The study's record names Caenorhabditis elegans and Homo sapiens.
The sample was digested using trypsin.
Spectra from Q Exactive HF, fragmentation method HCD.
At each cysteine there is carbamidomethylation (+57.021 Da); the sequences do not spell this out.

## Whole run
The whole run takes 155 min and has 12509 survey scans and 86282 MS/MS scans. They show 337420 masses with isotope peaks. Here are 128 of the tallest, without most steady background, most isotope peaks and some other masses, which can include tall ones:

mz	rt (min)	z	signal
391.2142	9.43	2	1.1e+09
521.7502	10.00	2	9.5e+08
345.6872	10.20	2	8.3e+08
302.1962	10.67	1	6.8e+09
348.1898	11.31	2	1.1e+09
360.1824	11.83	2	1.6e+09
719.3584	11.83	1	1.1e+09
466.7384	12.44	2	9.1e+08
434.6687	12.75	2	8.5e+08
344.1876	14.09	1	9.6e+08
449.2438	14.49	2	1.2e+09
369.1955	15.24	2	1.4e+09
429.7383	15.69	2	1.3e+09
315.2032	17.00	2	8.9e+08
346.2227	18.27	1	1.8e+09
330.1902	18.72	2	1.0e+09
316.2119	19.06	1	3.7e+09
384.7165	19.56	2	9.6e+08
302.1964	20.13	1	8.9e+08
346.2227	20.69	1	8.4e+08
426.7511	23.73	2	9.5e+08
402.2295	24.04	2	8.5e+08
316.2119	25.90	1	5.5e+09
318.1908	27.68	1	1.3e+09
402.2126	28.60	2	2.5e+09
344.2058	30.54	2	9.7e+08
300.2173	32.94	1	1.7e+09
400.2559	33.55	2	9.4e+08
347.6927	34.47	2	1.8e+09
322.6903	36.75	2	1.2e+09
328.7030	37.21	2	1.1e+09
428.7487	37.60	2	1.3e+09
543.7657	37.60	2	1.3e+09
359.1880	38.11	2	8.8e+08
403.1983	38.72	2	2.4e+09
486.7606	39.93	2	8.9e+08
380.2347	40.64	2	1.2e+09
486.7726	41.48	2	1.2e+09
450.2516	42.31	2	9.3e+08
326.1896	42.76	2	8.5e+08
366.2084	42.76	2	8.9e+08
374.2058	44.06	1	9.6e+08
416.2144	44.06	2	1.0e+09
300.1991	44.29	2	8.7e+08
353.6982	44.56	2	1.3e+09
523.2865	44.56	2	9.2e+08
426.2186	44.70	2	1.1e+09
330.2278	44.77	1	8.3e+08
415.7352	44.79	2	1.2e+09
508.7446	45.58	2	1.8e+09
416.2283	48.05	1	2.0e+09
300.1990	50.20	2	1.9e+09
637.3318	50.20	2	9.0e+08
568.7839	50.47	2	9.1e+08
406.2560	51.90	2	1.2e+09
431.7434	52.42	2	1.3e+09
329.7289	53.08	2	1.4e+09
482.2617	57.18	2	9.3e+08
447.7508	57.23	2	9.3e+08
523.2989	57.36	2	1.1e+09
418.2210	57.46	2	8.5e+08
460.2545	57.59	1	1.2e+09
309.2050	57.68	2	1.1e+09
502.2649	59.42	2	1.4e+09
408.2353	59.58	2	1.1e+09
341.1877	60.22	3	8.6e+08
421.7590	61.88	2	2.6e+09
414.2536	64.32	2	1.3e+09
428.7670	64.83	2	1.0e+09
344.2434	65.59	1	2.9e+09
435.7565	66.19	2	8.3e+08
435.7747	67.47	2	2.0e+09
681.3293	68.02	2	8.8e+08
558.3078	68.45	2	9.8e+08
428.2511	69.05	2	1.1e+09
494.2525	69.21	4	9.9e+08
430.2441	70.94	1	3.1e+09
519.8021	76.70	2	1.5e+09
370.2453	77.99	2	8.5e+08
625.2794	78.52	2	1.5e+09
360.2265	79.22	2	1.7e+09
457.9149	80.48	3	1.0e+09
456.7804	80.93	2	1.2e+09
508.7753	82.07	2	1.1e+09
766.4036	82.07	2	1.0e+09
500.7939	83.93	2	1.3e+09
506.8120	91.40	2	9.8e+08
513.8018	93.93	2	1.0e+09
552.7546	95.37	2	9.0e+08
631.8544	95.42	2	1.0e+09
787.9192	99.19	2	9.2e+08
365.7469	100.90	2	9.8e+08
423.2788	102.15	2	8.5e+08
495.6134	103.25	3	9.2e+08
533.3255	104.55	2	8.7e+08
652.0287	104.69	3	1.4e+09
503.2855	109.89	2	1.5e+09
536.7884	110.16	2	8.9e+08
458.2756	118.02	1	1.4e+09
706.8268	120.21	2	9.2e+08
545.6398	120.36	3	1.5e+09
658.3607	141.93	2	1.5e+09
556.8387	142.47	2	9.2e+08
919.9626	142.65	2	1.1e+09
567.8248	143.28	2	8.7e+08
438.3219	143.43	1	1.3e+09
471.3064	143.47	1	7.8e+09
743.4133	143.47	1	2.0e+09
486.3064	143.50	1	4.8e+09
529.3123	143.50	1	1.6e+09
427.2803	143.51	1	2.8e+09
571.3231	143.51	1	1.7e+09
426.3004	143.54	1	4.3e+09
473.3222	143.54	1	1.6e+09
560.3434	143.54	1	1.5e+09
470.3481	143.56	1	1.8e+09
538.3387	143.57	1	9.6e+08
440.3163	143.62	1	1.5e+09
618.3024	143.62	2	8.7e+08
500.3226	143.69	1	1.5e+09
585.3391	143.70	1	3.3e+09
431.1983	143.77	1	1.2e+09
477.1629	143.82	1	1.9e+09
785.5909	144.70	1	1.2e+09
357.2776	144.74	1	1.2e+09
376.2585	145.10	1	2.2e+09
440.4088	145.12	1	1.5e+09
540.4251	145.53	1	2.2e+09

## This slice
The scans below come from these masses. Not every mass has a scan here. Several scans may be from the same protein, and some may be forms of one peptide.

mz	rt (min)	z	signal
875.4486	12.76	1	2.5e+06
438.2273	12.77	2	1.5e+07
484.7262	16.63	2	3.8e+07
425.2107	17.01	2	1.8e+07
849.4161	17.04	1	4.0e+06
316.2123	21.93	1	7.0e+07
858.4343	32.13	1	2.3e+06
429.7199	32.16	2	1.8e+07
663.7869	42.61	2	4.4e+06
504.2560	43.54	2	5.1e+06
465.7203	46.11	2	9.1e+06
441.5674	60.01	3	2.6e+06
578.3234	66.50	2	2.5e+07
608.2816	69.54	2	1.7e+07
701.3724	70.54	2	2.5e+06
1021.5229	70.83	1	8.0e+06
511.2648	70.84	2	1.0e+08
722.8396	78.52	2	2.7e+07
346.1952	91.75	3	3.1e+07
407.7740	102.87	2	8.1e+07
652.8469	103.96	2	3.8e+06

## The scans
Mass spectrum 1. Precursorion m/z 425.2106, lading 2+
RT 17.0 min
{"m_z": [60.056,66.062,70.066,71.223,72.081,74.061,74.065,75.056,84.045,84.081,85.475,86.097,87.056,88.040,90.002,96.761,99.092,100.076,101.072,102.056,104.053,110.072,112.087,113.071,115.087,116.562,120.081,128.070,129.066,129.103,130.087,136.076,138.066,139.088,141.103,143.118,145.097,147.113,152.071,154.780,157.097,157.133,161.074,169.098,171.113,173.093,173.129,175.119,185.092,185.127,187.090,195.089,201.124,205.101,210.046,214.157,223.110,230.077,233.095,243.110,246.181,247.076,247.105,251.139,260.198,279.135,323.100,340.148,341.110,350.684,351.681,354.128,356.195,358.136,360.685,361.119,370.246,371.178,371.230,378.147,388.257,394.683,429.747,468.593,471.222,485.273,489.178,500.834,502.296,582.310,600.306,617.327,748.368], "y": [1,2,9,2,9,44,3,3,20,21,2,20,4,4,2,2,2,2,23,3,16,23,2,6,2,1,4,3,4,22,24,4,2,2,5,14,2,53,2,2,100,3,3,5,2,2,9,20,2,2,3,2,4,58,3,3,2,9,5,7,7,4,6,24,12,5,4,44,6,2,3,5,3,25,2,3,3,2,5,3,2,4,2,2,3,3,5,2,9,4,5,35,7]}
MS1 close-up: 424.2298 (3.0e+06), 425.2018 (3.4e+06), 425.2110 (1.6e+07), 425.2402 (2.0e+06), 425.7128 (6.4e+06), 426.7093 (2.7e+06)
Match: TMDNQIK
How sure: 0.99
Source protein: CUB_2 domain-containing protein (CELE_F54E2.1, Q9TXK1)
Assigned peaks: y1 = 147.11 | y2 = 260.20 | y3 = 388.26 | y4 = 502.30 | y5 = 617.33 | y6 = 748.37 | b2 = 233.10 | y1-18 = 129.10 | y1-17 = 130.09 | y3-18 = 370.25 | y3-17 = 371.23 | y4-17 = 485.27 | y5-17 = 600.31 | a1 = 74.06 | a2 = 205.10 | internal NQI = 356.20 | internal DNQ = 358.14 | internal MDN = 361.12 | internal DNQI = 471.22 | internal MDNQ = 489.18 | imm Q-17 = 84.05 | imm K-17 = 84.08 | imm L/I = 86.10 | imm N = 87.06 | imm D = 88.04 | imm Q = 101.07 | imm M = 104.05

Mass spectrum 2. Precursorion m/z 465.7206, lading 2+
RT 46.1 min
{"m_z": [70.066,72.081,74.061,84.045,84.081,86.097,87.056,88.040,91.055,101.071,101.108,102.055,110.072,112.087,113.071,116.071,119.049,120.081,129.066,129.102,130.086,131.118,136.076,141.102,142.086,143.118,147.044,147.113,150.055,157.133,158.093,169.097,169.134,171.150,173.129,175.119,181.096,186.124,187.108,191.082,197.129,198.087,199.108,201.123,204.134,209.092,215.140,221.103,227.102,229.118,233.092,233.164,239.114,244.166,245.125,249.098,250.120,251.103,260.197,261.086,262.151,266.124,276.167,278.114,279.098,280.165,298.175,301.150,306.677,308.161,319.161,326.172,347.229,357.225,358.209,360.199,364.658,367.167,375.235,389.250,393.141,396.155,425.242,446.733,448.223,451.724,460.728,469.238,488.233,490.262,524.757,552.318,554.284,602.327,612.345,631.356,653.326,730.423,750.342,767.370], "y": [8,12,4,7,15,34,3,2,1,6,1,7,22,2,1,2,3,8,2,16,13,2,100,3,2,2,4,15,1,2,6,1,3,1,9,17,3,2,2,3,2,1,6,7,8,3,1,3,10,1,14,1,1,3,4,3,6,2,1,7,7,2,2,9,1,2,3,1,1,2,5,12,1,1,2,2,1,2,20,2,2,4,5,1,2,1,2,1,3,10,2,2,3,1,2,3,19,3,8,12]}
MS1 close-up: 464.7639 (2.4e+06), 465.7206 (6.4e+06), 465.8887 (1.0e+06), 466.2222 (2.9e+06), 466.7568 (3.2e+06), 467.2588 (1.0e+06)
Match: YNYDLSR
How sure: 0.99
Source protein: Protein orai (orai-1, Q09232)
Assigned peaks: y1 = 175.12 | y2 = 262.15 | y3 = 375.24 | y4 = 490.26 | y5 = 653.33 | y6 = 767.37 | b2 = 278.11 | y1-17 = 158.09 | y2-17 = 245.13 | y3-18 = 357.23 | y3-17 = 358.21 | y6-17 = 750.34 | b2-17 = 261.09 | a2 = 250.12 | internal LS-28 = 173.13 | internal LS = 201.12 | internal DL = 229.12 | internal YD-28 = 251.10 | internal YD = 279.10 | internal NYD = 393.14 | imm L/I = 86.10 | imm N = 87.06 | imm D = 88.04 | imm R-17 = 112.09 | imm Y = 136.08

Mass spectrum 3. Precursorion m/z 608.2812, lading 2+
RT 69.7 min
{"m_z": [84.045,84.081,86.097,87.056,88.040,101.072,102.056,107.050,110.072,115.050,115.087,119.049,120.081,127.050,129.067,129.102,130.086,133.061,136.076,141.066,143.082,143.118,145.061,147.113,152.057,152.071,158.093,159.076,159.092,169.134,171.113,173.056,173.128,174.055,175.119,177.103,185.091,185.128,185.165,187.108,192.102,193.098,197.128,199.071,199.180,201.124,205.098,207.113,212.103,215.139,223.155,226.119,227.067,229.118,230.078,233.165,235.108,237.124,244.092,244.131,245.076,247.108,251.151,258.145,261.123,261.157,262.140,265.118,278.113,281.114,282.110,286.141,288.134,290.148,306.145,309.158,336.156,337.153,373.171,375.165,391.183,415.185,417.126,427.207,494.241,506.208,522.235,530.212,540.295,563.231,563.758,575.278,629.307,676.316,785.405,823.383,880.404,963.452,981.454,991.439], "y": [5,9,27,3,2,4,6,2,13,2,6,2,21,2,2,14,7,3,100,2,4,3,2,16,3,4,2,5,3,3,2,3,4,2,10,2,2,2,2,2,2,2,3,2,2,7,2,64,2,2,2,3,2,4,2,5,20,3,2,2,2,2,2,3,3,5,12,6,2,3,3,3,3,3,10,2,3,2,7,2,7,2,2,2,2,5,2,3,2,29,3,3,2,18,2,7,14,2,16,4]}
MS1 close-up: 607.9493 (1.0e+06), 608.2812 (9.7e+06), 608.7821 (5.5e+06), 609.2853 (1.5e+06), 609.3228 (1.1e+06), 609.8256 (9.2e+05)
Match: AYTGFIGDEDK
How sure: 0.99
Source protein: Alanine--tRNA ligase, cytoplasmic (aars-2, O01541)
Assigned peaks: y1 = 147.11 | y2 = 262.14 | y3 = 391.18 | y4 = 506.21 | y5 = 563.23 | y6 = 676.32 | y7 = 823.38 | y8 = 880.40 | y9 = 981.45 | b2 = 235.11 | b3 = 336.16 | y1-18 = 129.10 | y1-17 = 130.09 | y2-18 = 244.13 | y3-18 = 373.17 | y10-18(2+) = 563.76 | b4-18 = 375.17 | b5-18 = 522.24 | a2 = 207.11 | internal TG-18 = 141.07 | internal IG-28 = 143.12 | internal GD-28 = 145.06 | internal TG = 159.08 | internal IG = 171.11 | internal GD = 173.06 | internal GF-28 = 177.10 | internal GF = 205.10 | internal DE-18 = 227.07 | internal YT-28 = 237.12 | internal DE = 245.08 | internal YT-18 = 247.11 | internal YT = 265.12 | internal IGD = 286.14 | internal TGF-18 = 288.13 | internal TGF = 306.15 | internal IGDE = 415.19 | internal GDED = 417.13 | imm E-18 = 84.05 | imm K-17 = 84.08 | imm L/I = 86.10 | imm D = 88.04 | imm E = 102.06 | imm F = 120.08 | imm Y = 136.08

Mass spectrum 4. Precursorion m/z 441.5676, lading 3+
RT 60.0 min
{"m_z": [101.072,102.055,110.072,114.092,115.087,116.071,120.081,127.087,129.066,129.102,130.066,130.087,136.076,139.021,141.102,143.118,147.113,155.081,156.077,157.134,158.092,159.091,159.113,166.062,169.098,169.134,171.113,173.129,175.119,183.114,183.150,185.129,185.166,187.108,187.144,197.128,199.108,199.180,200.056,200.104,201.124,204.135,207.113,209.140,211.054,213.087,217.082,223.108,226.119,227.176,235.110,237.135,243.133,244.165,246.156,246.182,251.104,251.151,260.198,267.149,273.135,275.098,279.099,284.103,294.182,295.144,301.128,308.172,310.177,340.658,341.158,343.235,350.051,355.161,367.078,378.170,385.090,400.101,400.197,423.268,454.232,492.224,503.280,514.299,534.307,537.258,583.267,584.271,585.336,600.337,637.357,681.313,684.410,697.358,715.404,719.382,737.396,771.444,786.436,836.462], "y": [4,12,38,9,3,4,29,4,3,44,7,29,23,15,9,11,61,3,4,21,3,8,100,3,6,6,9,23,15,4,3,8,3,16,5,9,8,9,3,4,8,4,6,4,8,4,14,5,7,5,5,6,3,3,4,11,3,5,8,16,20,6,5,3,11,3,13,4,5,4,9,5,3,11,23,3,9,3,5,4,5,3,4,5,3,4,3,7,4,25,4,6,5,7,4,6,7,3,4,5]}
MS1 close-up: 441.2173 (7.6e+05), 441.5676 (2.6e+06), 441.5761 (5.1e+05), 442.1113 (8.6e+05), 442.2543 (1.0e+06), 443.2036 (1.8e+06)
Match: SVNWVHPQEVK
How sure: 0.99
Source protein: Phosphatidylinositol 3-kinase catalytic subunit type 3 (vps-34, Q9TXI7)
Assigned peaks: y1 = 147.11 | y2 = 246.18 | y4 = 503.28 | y5 = 600.34 | y6 = 737.40 | y7 = 836.46 | b2 = 187.11 | y1-18 = 129.10 | y1-17 = 130.09 | y6-18 = 719.38 | b2-18 = 169.10 | a2 = 159.11 | internal PQE = 355.16 | internal VNW = 400.20 | internal PQEV = 454.23 | internal HPQE = 492.22 | internal NWVH = 537.26 | imm Q = 101.07 | imm E = 102.06 | imm H = 110.07 | imm W = 159.09

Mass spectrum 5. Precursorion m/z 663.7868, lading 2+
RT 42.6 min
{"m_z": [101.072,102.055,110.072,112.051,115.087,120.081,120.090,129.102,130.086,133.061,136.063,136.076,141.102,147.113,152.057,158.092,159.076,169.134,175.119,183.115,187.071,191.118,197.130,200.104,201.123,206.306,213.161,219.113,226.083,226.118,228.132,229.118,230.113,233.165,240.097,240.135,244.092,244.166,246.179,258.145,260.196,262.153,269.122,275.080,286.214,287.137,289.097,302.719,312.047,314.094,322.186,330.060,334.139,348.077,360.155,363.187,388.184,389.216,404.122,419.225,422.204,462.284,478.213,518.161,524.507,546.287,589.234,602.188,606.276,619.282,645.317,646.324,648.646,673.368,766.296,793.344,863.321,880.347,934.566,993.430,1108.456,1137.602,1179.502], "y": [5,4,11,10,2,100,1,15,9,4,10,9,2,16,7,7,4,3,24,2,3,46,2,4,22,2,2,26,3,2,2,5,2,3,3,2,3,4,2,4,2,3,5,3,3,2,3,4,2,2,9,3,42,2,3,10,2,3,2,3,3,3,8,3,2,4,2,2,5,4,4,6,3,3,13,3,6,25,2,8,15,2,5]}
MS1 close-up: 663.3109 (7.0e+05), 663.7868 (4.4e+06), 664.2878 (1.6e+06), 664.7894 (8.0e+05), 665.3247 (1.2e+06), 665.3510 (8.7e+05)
Match: FADINCQDSEK
How sure: 0.99
Source protein: KAP NTPase domain-containing protein (kdin-1, A0A061AD72)
Assigned peaks: y1 = 147.11 | y3 = 363.19 | y4 = 478.21 | y5 = 606.28 | y6 = 766.30 | y7 = 880.35 | y8 = 993.43 | y9 = 1108.46 | y10 = 1179.50 | b2 = 219.11 | b3 = 334.14 | y1-18 = 129.10 | y1-17 = 130.09 | y2-18 = 258.15 | y7-17 = 863.32 | a2 = 191.12 | internal AD-28 = 159.08 | internal AD = 187.07 | internal DI-28 = 201.12 | internal IN = 228.13 | internal DI = 229.12 | internal QD = 244.09 | internal NC = 275.08 | internal CQ = 289.10 | internal CQD = 404.12 | imm Q = 101.07 | imm E = 102.06 | imm F = 120.08

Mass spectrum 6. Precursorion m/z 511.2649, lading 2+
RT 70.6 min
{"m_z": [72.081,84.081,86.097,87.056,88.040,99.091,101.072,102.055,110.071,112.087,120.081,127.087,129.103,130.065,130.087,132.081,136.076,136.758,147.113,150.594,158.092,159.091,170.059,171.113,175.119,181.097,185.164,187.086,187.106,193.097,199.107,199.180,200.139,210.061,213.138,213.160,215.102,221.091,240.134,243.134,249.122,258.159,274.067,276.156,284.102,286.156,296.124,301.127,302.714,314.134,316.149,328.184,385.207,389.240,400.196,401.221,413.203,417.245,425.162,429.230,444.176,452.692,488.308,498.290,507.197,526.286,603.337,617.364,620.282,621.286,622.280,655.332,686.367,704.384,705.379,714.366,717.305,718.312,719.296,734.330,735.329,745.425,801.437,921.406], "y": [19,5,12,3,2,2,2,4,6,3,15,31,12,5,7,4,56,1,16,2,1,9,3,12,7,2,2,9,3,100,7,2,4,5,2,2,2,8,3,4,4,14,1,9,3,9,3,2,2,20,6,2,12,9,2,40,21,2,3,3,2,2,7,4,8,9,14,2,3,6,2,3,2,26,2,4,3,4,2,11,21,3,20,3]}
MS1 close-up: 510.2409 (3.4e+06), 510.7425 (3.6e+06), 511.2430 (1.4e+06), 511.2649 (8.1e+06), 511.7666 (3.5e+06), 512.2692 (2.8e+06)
Match: GYPTDVLEK
How sure: 0.99
Source protein: CUB_2 domain-containing protein (CELE_F54E2.1, Q9TXK1)
Assigned peaks: y1 = 147.11 | y2 = 276.16 | y3 = 389.24 | y4 = 488.31 | y5 = 603.34 | y6 = 704.38 | y7 = 801.44 | y7(2+) = 401.22 | b2 = 221.09 | y1-18 = 129.10 | y1-17 = 130.09 | y6-18 = 686.37 | a2 = 193.10 | internal PT-28 = 171.11 | internal PT-18 = 181.10 | internal VL-28 = 185.16 | internal DV-28 = 187.11 | internal PT = 199.11 | internal VL = 213.16 | internal DV = 215.10 | internal LE = 243.13 | internal PTD-18 = 296.12 | internal PTD = 314.13 | internal TDV = 316.15 | internal DVL = 328.18 | internal PTDV = 413.20 | internal PTDVL = 526.29 | internal PTDVLE = 655.33 | imm V = 72.08 | imm K-17 = 84.08 | imm L/I = 86.10 | imm D = 88.04 | imm E = 102.06 | imm Y = 136.08

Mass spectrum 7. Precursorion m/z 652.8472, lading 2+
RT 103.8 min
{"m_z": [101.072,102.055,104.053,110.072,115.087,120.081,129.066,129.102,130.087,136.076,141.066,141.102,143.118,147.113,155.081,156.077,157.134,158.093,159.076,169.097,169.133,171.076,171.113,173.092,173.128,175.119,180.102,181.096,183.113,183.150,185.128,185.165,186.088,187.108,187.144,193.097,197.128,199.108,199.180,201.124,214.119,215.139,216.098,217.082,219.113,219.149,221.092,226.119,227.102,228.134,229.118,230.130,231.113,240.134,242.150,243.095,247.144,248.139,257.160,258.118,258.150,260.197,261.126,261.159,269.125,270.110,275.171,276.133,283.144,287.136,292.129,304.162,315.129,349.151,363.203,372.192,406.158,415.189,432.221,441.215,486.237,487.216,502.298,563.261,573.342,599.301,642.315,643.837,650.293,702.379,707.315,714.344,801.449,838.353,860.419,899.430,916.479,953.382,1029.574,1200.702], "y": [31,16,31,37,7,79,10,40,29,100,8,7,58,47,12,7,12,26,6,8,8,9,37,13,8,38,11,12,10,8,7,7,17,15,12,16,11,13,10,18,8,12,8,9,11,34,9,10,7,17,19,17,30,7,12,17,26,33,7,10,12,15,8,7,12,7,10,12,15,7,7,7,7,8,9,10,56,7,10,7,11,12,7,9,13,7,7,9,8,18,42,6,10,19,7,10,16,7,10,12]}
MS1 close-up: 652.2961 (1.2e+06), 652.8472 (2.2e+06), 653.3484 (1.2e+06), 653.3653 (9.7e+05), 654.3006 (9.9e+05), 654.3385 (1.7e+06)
Match: QFLDVEANLQK
How sure: 0.99
Source protein: Protein orai (orai-1, Q09232)
Assigned peaks: y1 = 147.11 | y2 = 275.17 | y4 = 502.30 | y5 = 573.34 | y6 = 702.38 | y7 = 801.45 | y8 = 916.48 | y9 = 1029.57 | b2 = 276.13 | y1-18 = 129.10 | y1-17 = 130.09 | y2-18 = 257.16 | b3-17 = 372.19 | b4-18 = 486.24 | b4-17 = 487.22 | b6-18 = 714.34 | b8-18 = 899.43 | a1 = 101.07 | a2 = 248.14 | parent-18(2+) = 643.84 | internal EAN = 315.13 | imm E = 102.06 | imm F = 120.08

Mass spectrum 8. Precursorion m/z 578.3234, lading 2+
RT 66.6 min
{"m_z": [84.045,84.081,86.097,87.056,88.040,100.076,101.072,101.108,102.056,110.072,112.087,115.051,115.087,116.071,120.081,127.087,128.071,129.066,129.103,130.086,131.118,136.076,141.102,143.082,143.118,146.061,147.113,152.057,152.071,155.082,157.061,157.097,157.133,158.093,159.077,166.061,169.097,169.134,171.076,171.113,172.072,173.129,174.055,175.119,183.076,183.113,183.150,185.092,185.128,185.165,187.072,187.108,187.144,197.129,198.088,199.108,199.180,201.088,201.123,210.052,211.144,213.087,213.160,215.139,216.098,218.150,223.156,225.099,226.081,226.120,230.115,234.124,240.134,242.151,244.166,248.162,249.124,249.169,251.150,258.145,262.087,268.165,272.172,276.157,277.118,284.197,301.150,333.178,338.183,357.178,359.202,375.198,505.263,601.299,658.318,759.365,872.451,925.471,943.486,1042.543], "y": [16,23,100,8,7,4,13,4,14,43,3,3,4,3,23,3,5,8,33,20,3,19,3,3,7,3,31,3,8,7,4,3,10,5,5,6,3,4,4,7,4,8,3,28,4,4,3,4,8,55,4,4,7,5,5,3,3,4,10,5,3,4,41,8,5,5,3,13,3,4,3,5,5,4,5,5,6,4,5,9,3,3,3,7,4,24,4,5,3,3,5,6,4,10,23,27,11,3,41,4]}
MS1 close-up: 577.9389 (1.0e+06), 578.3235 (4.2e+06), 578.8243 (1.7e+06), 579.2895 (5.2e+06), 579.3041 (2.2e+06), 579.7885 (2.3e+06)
Match: IVALTGPEAER
How sure: 0.99
Source protein: Alanine--tRNA ligase, cytoplasmic (aars-2, O01541)
Assigned peaks: y1 = 175.12 | y3 = 375.20 | y5 = 601.30 | y5(2+) = 301.15 | y6 = 658.32 | y7 = 759.37 | y8 = 872.45 | y9 = 943.49 | y10 = 1042.54 | b2 = 213.16 | b3 = 284.20 | y1-17 = 158.09 | y9-18 = 925.47 | a2 = 185.17 | imm E-18 = 84.05 | imm L/I = 86.10 | imm E = 102.06 | imm R-17 = 112.09

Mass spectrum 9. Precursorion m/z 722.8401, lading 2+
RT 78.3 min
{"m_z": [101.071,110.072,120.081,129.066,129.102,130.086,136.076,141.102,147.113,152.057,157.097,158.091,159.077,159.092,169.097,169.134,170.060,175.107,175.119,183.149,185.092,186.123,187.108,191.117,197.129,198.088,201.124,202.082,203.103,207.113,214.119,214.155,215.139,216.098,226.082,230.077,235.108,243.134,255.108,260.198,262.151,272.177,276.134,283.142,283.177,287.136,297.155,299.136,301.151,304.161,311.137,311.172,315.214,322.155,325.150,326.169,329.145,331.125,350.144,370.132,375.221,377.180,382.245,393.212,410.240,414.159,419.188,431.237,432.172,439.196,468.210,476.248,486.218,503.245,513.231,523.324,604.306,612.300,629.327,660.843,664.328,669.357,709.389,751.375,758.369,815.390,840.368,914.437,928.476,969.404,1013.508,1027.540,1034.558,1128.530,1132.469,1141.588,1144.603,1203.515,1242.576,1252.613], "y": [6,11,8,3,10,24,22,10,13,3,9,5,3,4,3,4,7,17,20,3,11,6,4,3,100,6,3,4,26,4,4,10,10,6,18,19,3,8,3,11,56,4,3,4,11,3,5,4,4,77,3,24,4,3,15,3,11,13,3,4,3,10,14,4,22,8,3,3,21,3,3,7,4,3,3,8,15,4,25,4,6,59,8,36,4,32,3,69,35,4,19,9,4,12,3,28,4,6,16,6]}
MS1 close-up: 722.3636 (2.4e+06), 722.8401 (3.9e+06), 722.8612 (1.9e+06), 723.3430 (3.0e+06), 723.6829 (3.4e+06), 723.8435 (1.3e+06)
Match: TTNDVYFQVDSR
How sure: 0.99
Source protein: CUB_2 domain-containing protein (CELE_F54E2.1, Q9TXK1)
Assigned peaks: y1 = 175.12 | y2 = 262.15 | y3 = 377.18 | y4 = 476.25 | y5 = 604.31 | y6 = 751.38 | y7 = 914.44 | y8 = 1013.51 | y9 = 1128.53 | y10 = 1242.58 | b2 = 203.10 | b4 = 432.17 | y1-17 = 158.09 | b2-18 = 185.09 | b3-18 = 299.14 | b4-18 = 414.16 | b5-18 = 513.23 | a2 = 175.11 | internal NDV = 329.15 | internal TND = 331.13 | internal YFQ = 439.20 | imm Q = 101.07 | imm F = 120.08 | imm Y = 136.08

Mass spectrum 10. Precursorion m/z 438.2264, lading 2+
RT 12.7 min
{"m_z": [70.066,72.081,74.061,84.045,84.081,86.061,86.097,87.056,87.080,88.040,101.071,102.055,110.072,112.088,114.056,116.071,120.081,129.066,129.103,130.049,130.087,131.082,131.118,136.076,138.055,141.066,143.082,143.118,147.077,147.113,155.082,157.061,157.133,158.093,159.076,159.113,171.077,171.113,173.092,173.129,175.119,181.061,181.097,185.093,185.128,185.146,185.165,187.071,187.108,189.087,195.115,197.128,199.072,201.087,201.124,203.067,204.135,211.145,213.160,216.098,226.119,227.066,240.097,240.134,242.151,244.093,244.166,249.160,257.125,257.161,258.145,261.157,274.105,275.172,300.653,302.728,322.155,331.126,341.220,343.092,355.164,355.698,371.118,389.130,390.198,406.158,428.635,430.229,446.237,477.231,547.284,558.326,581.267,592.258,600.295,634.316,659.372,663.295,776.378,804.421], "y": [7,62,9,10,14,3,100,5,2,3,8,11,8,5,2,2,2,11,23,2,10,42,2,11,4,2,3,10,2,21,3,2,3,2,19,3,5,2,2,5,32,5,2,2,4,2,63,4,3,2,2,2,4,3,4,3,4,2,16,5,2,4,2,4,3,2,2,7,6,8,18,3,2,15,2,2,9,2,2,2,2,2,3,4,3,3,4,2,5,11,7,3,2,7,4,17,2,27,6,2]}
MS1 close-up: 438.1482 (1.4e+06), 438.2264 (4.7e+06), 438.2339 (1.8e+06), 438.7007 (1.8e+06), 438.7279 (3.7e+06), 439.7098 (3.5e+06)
Match: VLADSDQK
How sure: 0.99
Source protein: Alanine--tRNA ligase, cytoplasmic (aars-2, O01541)
Assigned peaks: y1 = 147.11 | y2 = 275.17 | y3 = 390.20 | y4 = 477.23 | y5 = 592.26 | y6 = 663.30 | y7 = 776.38 | b2 = 213.16 | y1-18 = 129.10 | y1-17 = 130.09 | y2-18 = 257.16 | y2-17 = 258.15 | a2 = 185.17 | internal LA-28 = 157.13 | internal AD-28 = 159.08 | internal LA = 185.13 | internal AD = 187.07 | internal DS = 203.07 | internal DQ-28 = 216.10 | internal DQ = 244.09 | internal ADS = 274.11 | internal SDQ = 331.13 | internal ADSD = 389.13 | imm V = 72.08 | imm Q-17 = 84.05 | imm K-17 = 84.08 | imm L/I = 86.10 | imm D = 88.04 | imm Q = 101.07

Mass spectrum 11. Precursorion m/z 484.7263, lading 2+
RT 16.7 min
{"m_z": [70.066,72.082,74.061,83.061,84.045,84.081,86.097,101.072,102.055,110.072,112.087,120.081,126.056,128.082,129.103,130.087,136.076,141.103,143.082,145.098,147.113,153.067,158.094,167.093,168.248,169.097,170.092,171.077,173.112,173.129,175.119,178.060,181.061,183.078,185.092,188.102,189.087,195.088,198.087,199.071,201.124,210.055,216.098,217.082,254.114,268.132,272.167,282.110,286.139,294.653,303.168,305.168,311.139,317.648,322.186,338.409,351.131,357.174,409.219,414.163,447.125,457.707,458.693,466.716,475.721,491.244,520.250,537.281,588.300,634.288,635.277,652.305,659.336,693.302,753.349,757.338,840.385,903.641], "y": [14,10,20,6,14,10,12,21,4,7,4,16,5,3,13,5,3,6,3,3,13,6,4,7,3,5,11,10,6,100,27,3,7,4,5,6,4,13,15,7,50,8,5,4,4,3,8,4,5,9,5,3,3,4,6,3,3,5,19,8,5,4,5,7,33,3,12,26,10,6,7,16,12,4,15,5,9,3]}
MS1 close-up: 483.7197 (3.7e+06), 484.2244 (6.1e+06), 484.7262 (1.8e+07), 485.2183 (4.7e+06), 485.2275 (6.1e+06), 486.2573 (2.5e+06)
Match: QSTDQSFR
How sure: 0.99
Source protein: CUB_2 domain-containing protein (CELE_F54E2.1, Q9TXK1)
Assigned peaks: y1 = 175.12 | y2 = 322.19 | y3 = 409.22 | y4 = 537.28 | y5 = 652.31 | y6 = 753.35 | y7 = 840.39 | b2 = 216.10 | y1-17 = 158.09 | y4-17 = 520.25 | y5-18 = 634.29 | y5-17 = 635.28 | y5-18(2+) = 317.65 | b2-18 = 198.09 | b2-17 = 199.07 | b4-18 = 414.16 | a1 = 101.07 | a2 = 188.10 | parent-18(2+) = 475.72 | imm T = 74.06 | imm Q-17 = 84.05 | imm R-17 = 112.09 | imm F = 120.08

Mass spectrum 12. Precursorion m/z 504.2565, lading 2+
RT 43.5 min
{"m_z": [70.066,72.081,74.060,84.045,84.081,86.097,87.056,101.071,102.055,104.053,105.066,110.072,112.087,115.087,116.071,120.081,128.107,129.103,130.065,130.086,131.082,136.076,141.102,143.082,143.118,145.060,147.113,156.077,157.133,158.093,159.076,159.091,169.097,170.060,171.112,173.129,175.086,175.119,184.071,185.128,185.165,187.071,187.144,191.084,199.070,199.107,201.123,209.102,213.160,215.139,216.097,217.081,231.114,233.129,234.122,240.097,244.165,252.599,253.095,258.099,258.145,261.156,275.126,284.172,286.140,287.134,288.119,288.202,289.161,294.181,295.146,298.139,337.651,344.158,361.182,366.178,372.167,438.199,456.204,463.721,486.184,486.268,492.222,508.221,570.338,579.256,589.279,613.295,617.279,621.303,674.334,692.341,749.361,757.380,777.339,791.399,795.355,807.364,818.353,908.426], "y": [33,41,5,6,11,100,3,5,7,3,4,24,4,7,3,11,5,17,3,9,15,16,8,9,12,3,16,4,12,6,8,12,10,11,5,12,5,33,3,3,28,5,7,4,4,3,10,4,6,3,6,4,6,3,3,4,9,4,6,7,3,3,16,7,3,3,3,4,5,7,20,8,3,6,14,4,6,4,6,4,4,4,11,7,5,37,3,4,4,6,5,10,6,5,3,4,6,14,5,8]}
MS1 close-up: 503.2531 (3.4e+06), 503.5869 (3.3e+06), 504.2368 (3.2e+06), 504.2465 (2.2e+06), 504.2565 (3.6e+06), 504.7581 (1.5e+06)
Match: VIEQEDFK
How sure: 0.95
Source protein: Protein lin-15B (lin-15B, Q27395)
Assigned peaks: y1 = 147.11 | y2 = 294.18 | y6 = 795.36 | y7 = 908.43 | b2 = 213.16 | y1-18 = 129.10 | y1-17 = 130.09 | y6-18 = 777.34 | a2 = 185.17 | imm V = 72.08 | imm E-18 = 84.05 | imm K-17 = 84.08 | imm L/I = 86.10 | imm Q = 101.07 | imm E = 102.06 | imm F = 120.08

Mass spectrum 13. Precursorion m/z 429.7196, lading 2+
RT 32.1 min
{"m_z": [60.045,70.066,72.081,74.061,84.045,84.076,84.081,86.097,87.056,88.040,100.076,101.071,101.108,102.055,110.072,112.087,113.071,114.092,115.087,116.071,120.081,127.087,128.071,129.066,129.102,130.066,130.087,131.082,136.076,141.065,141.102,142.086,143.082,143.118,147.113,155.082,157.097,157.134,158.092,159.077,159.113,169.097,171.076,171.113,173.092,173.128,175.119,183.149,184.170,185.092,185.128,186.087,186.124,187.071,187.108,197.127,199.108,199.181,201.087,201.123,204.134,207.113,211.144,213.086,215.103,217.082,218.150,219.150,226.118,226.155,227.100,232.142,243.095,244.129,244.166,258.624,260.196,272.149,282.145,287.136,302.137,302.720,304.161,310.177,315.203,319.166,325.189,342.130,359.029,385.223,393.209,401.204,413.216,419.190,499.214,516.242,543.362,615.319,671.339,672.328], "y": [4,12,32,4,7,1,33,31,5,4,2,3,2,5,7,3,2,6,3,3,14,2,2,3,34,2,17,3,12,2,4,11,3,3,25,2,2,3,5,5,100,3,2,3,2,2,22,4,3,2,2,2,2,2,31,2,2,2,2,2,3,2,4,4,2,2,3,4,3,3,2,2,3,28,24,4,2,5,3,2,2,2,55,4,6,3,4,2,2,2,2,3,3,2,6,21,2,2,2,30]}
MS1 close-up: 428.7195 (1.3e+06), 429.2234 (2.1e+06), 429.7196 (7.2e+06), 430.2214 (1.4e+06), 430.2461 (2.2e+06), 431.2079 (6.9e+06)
Match: SVGVPDER
How sure: 0.99
Source protein: Alanine--tRNA ligase, cytoplasmic (aars-2, O01541)
Assigned peaks: y1 = 175.12 | y2 = 304.16 | y3 = 419.19 | y4 = 516.24 | y4(2+) = 258.62 | y6 = 672.33 | b2 = 187.11 | b3 = 244.13 | y1-17 = 158.09 | y2-17 = 287.14 | y4-17 = 499.21 | b2-18 = 169.10 | b3-18 = 226.12 | b4-18 = 325.19 | a1 = 60.05 | a2 = 159.11 | internal VG-28 = 129.10 | internal VG = 157.10 | internal PD-28 = 185.09 | internal VP = 197.13 | internal PD = 213.09 | internal PDE = 342.13 | imm P = 70.07 | imm V = 72.08 | imm E-18 = 84.05 | imm D = 88.04 | imm E = 102.06 | imm R-17 = 112.09

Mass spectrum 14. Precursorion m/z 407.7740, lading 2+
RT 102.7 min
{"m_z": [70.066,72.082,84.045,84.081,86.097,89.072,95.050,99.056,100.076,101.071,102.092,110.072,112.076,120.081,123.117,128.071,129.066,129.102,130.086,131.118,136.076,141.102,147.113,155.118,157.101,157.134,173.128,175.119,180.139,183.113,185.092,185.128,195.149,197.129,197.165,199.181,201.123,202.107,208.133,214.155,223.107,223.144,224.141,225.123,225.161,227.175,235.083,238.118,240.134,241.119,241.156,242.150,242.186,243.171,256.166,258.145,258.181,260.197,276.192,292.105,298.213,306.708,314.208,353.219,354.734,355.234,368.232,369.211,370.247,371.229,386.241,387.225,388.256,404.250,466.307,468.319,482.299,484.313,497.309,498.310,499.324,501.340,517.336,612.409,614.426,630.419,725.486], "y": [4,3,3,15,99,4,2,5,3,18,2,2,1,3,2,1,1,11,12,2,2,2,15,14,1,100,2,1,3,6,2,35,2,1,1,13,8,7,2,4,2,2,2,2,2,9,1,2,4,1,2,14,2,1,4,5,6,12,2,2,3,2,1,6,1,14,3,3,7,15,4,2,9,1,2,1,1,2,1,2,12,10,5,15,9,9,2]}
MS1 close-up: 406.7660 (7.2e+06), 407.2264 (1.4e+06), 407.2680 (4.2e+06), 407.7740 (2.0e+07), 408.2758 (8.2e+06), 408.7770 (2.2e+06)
Match: LALEKLK
How sure: 0.30
Assigned peaks: y1 = 147.11 | y2 = 260.20 | y4 = 517.34 | y5 = 630.42 | b2 = 185.13 | b3 = 298.21 | y1-18 = 129.10 | y1-17 = 130.09 | y2-18 = 242.19 | y2-17 = 243.17 | y4-18 = 499.32 | y5-18 = 612.41 | y5-18(2+) = 306.71 | a2 = 157.13 | internal EK-18 = 240.13 | internal EK = 258.15 | internal LEK-18 = 353.22 | internal LEK = 371.23 | internal LEKL = 484.31 | imm E-18 = 84.05 | imm K-17 = 84.08 | imm L/I = 86.10

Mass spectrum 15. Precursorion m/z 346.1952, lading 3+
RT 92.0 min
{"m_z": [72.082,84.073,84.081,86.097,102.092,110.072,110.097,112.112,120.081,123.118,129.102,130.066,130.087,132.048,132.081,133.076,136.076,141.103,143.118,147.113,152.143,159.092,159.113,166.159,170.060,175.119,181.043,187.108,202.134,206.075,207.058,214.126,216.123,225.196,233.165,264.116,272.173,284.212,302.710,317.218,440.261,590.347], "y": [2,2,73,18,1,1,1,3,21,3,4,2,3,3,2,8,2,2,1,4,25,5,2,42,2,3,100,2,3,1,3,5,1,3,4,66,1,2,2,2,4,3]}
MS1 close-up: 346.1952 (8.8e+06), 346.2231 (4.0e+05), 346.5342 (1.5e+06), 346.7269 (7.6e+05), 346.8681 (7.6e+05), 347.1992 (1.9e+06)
Match: no reliable match

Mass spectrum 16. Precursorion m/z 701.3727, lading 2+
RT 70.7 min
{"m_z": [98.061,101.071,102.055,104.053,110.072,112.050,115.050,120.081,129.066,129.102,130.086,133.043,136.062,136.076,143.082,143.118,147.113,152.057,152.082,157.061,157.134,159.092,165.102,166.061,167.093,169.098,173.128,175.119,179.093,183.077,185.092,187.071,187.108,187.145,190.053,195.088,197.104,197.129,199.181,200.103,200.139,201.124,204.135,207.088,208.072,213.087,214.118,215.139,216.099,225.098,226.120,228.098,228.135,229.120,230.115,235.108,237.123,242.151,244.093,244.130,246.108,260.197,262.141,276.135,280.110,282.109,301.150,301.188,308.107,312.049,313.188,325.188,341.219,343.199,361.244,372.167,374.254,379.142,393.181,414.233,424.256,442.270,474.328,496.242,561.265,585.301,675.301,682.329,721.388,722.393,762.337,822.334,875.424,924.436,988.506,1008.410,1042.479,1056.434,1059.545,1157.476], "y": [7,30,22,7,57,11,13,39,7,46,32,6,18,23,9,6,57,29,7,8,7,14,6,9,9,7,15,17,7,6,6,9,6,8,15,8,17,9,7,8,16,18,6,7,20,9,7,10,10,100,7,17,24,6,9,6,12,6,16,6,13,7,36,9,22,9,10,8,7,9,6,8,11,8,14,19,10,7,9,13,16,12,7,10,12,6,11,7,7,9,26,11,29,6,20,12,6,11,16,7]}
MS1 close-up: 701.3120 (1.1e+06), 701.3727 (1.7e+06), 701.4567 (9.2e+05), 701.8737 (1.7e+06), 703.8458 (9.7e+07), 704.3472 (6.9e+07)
Match: LTQALLSNPSDSR
How sure: 0.90
Source protein: KAP NTPase domain-containing protein (kdin-1, A0A061AD72)
Assigned peaks: y1 = 175.12 | y5 = 561.27 | y6 = 675.30 | y7 = 762.34 | y8 = 875.42 | y9 = 988.51 | y10 = 1059.55 | b2 = 215.14 | b3 = 343.20 | b4 = 414.23 | y11-18(2+) = 585.30 | b2-18 = 197.13 | b3-18 = 325.19 | a2 = 187.15 | imm Q = 101.07

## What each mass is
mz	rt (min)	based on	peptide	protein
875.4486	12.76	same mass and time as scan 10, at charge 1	VLADSDQK	aars-2
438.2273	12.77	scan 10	VLADSDQK	aars-2
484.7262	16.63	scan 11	QSTDQSFR	CUB_2 domain-containing protein (Q9TXK1)
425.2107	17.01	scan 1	TMDNQIK	CUB_2 domain-containing protein (Q9TXK1)
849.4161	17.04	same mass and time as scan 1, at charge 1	TMDNQIK	CUB_2 domain-containing protein (Q9TXK1)
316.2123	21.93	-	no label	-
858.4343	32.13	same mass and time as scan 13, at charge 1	SVGVPDER	aars-2
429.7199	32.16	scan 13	SVGVPDER	aars-2
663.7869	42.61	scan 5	FADINCQDSEK	kdin-1
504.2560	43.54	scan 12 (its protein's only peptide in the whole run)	VIEQEDFK	lin-15B (rests on one peptide)
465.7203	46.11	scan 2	YNYDLSR	orai-1
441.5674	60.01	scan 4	SVNWVHPQEVK	vps-34
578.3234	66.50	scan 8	IVALTGPEAER	aars-2
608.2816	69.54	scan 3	AYTGFIGDEDK	aars-2
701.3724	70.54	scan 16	LTQALLSNPSDSR	kdin-1
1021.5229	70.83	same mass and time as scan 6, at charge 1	GYPTDVLEK	CUB_2 domain-containing protein (Q9TXK1)
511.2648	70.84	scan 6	GYPTDVLEK	CUB_2 domain-containing protein (Q9TXK1)
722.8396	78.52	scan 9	TTNDVYFQVDSR	CUB_2 domain-containing protein (Q9TXK1)
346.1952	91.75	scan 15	no label	-
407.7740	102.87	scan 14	LALEKLK (only a guess)	-
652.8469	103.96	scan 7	QFLDVEANLQK	orai-1

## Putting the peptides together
- Scans 1, 6, 9 and 11: 4 peptides of CUB_2 domain-containing protein (CELE_F54E2.1, Q9TXK1). These scans cover residues 62-68, 119-126, 181-189 and 225-236 of its 391 residues.
- Scans 2 and 7: 2 peptides of Protein orai (orai-1, Q09232). These scans cover residues 107-113 and 272-282 of its 293 residues.
- Scans 3, 8, 10 and 13: 4 peptides of Alanine--tRNA ligase, cytoplasmic (aars-2, O01541). These scans cover residues 158-165, 278-288, 619-626 and 753-763 of its 968 residues.
- Scans 5 and 16: 2 peptides of KAP NTPase domain-containing protein (kdin-1, A0A061AD72). These scans cover residues 318-328 and 409-421 of its 1484 residues.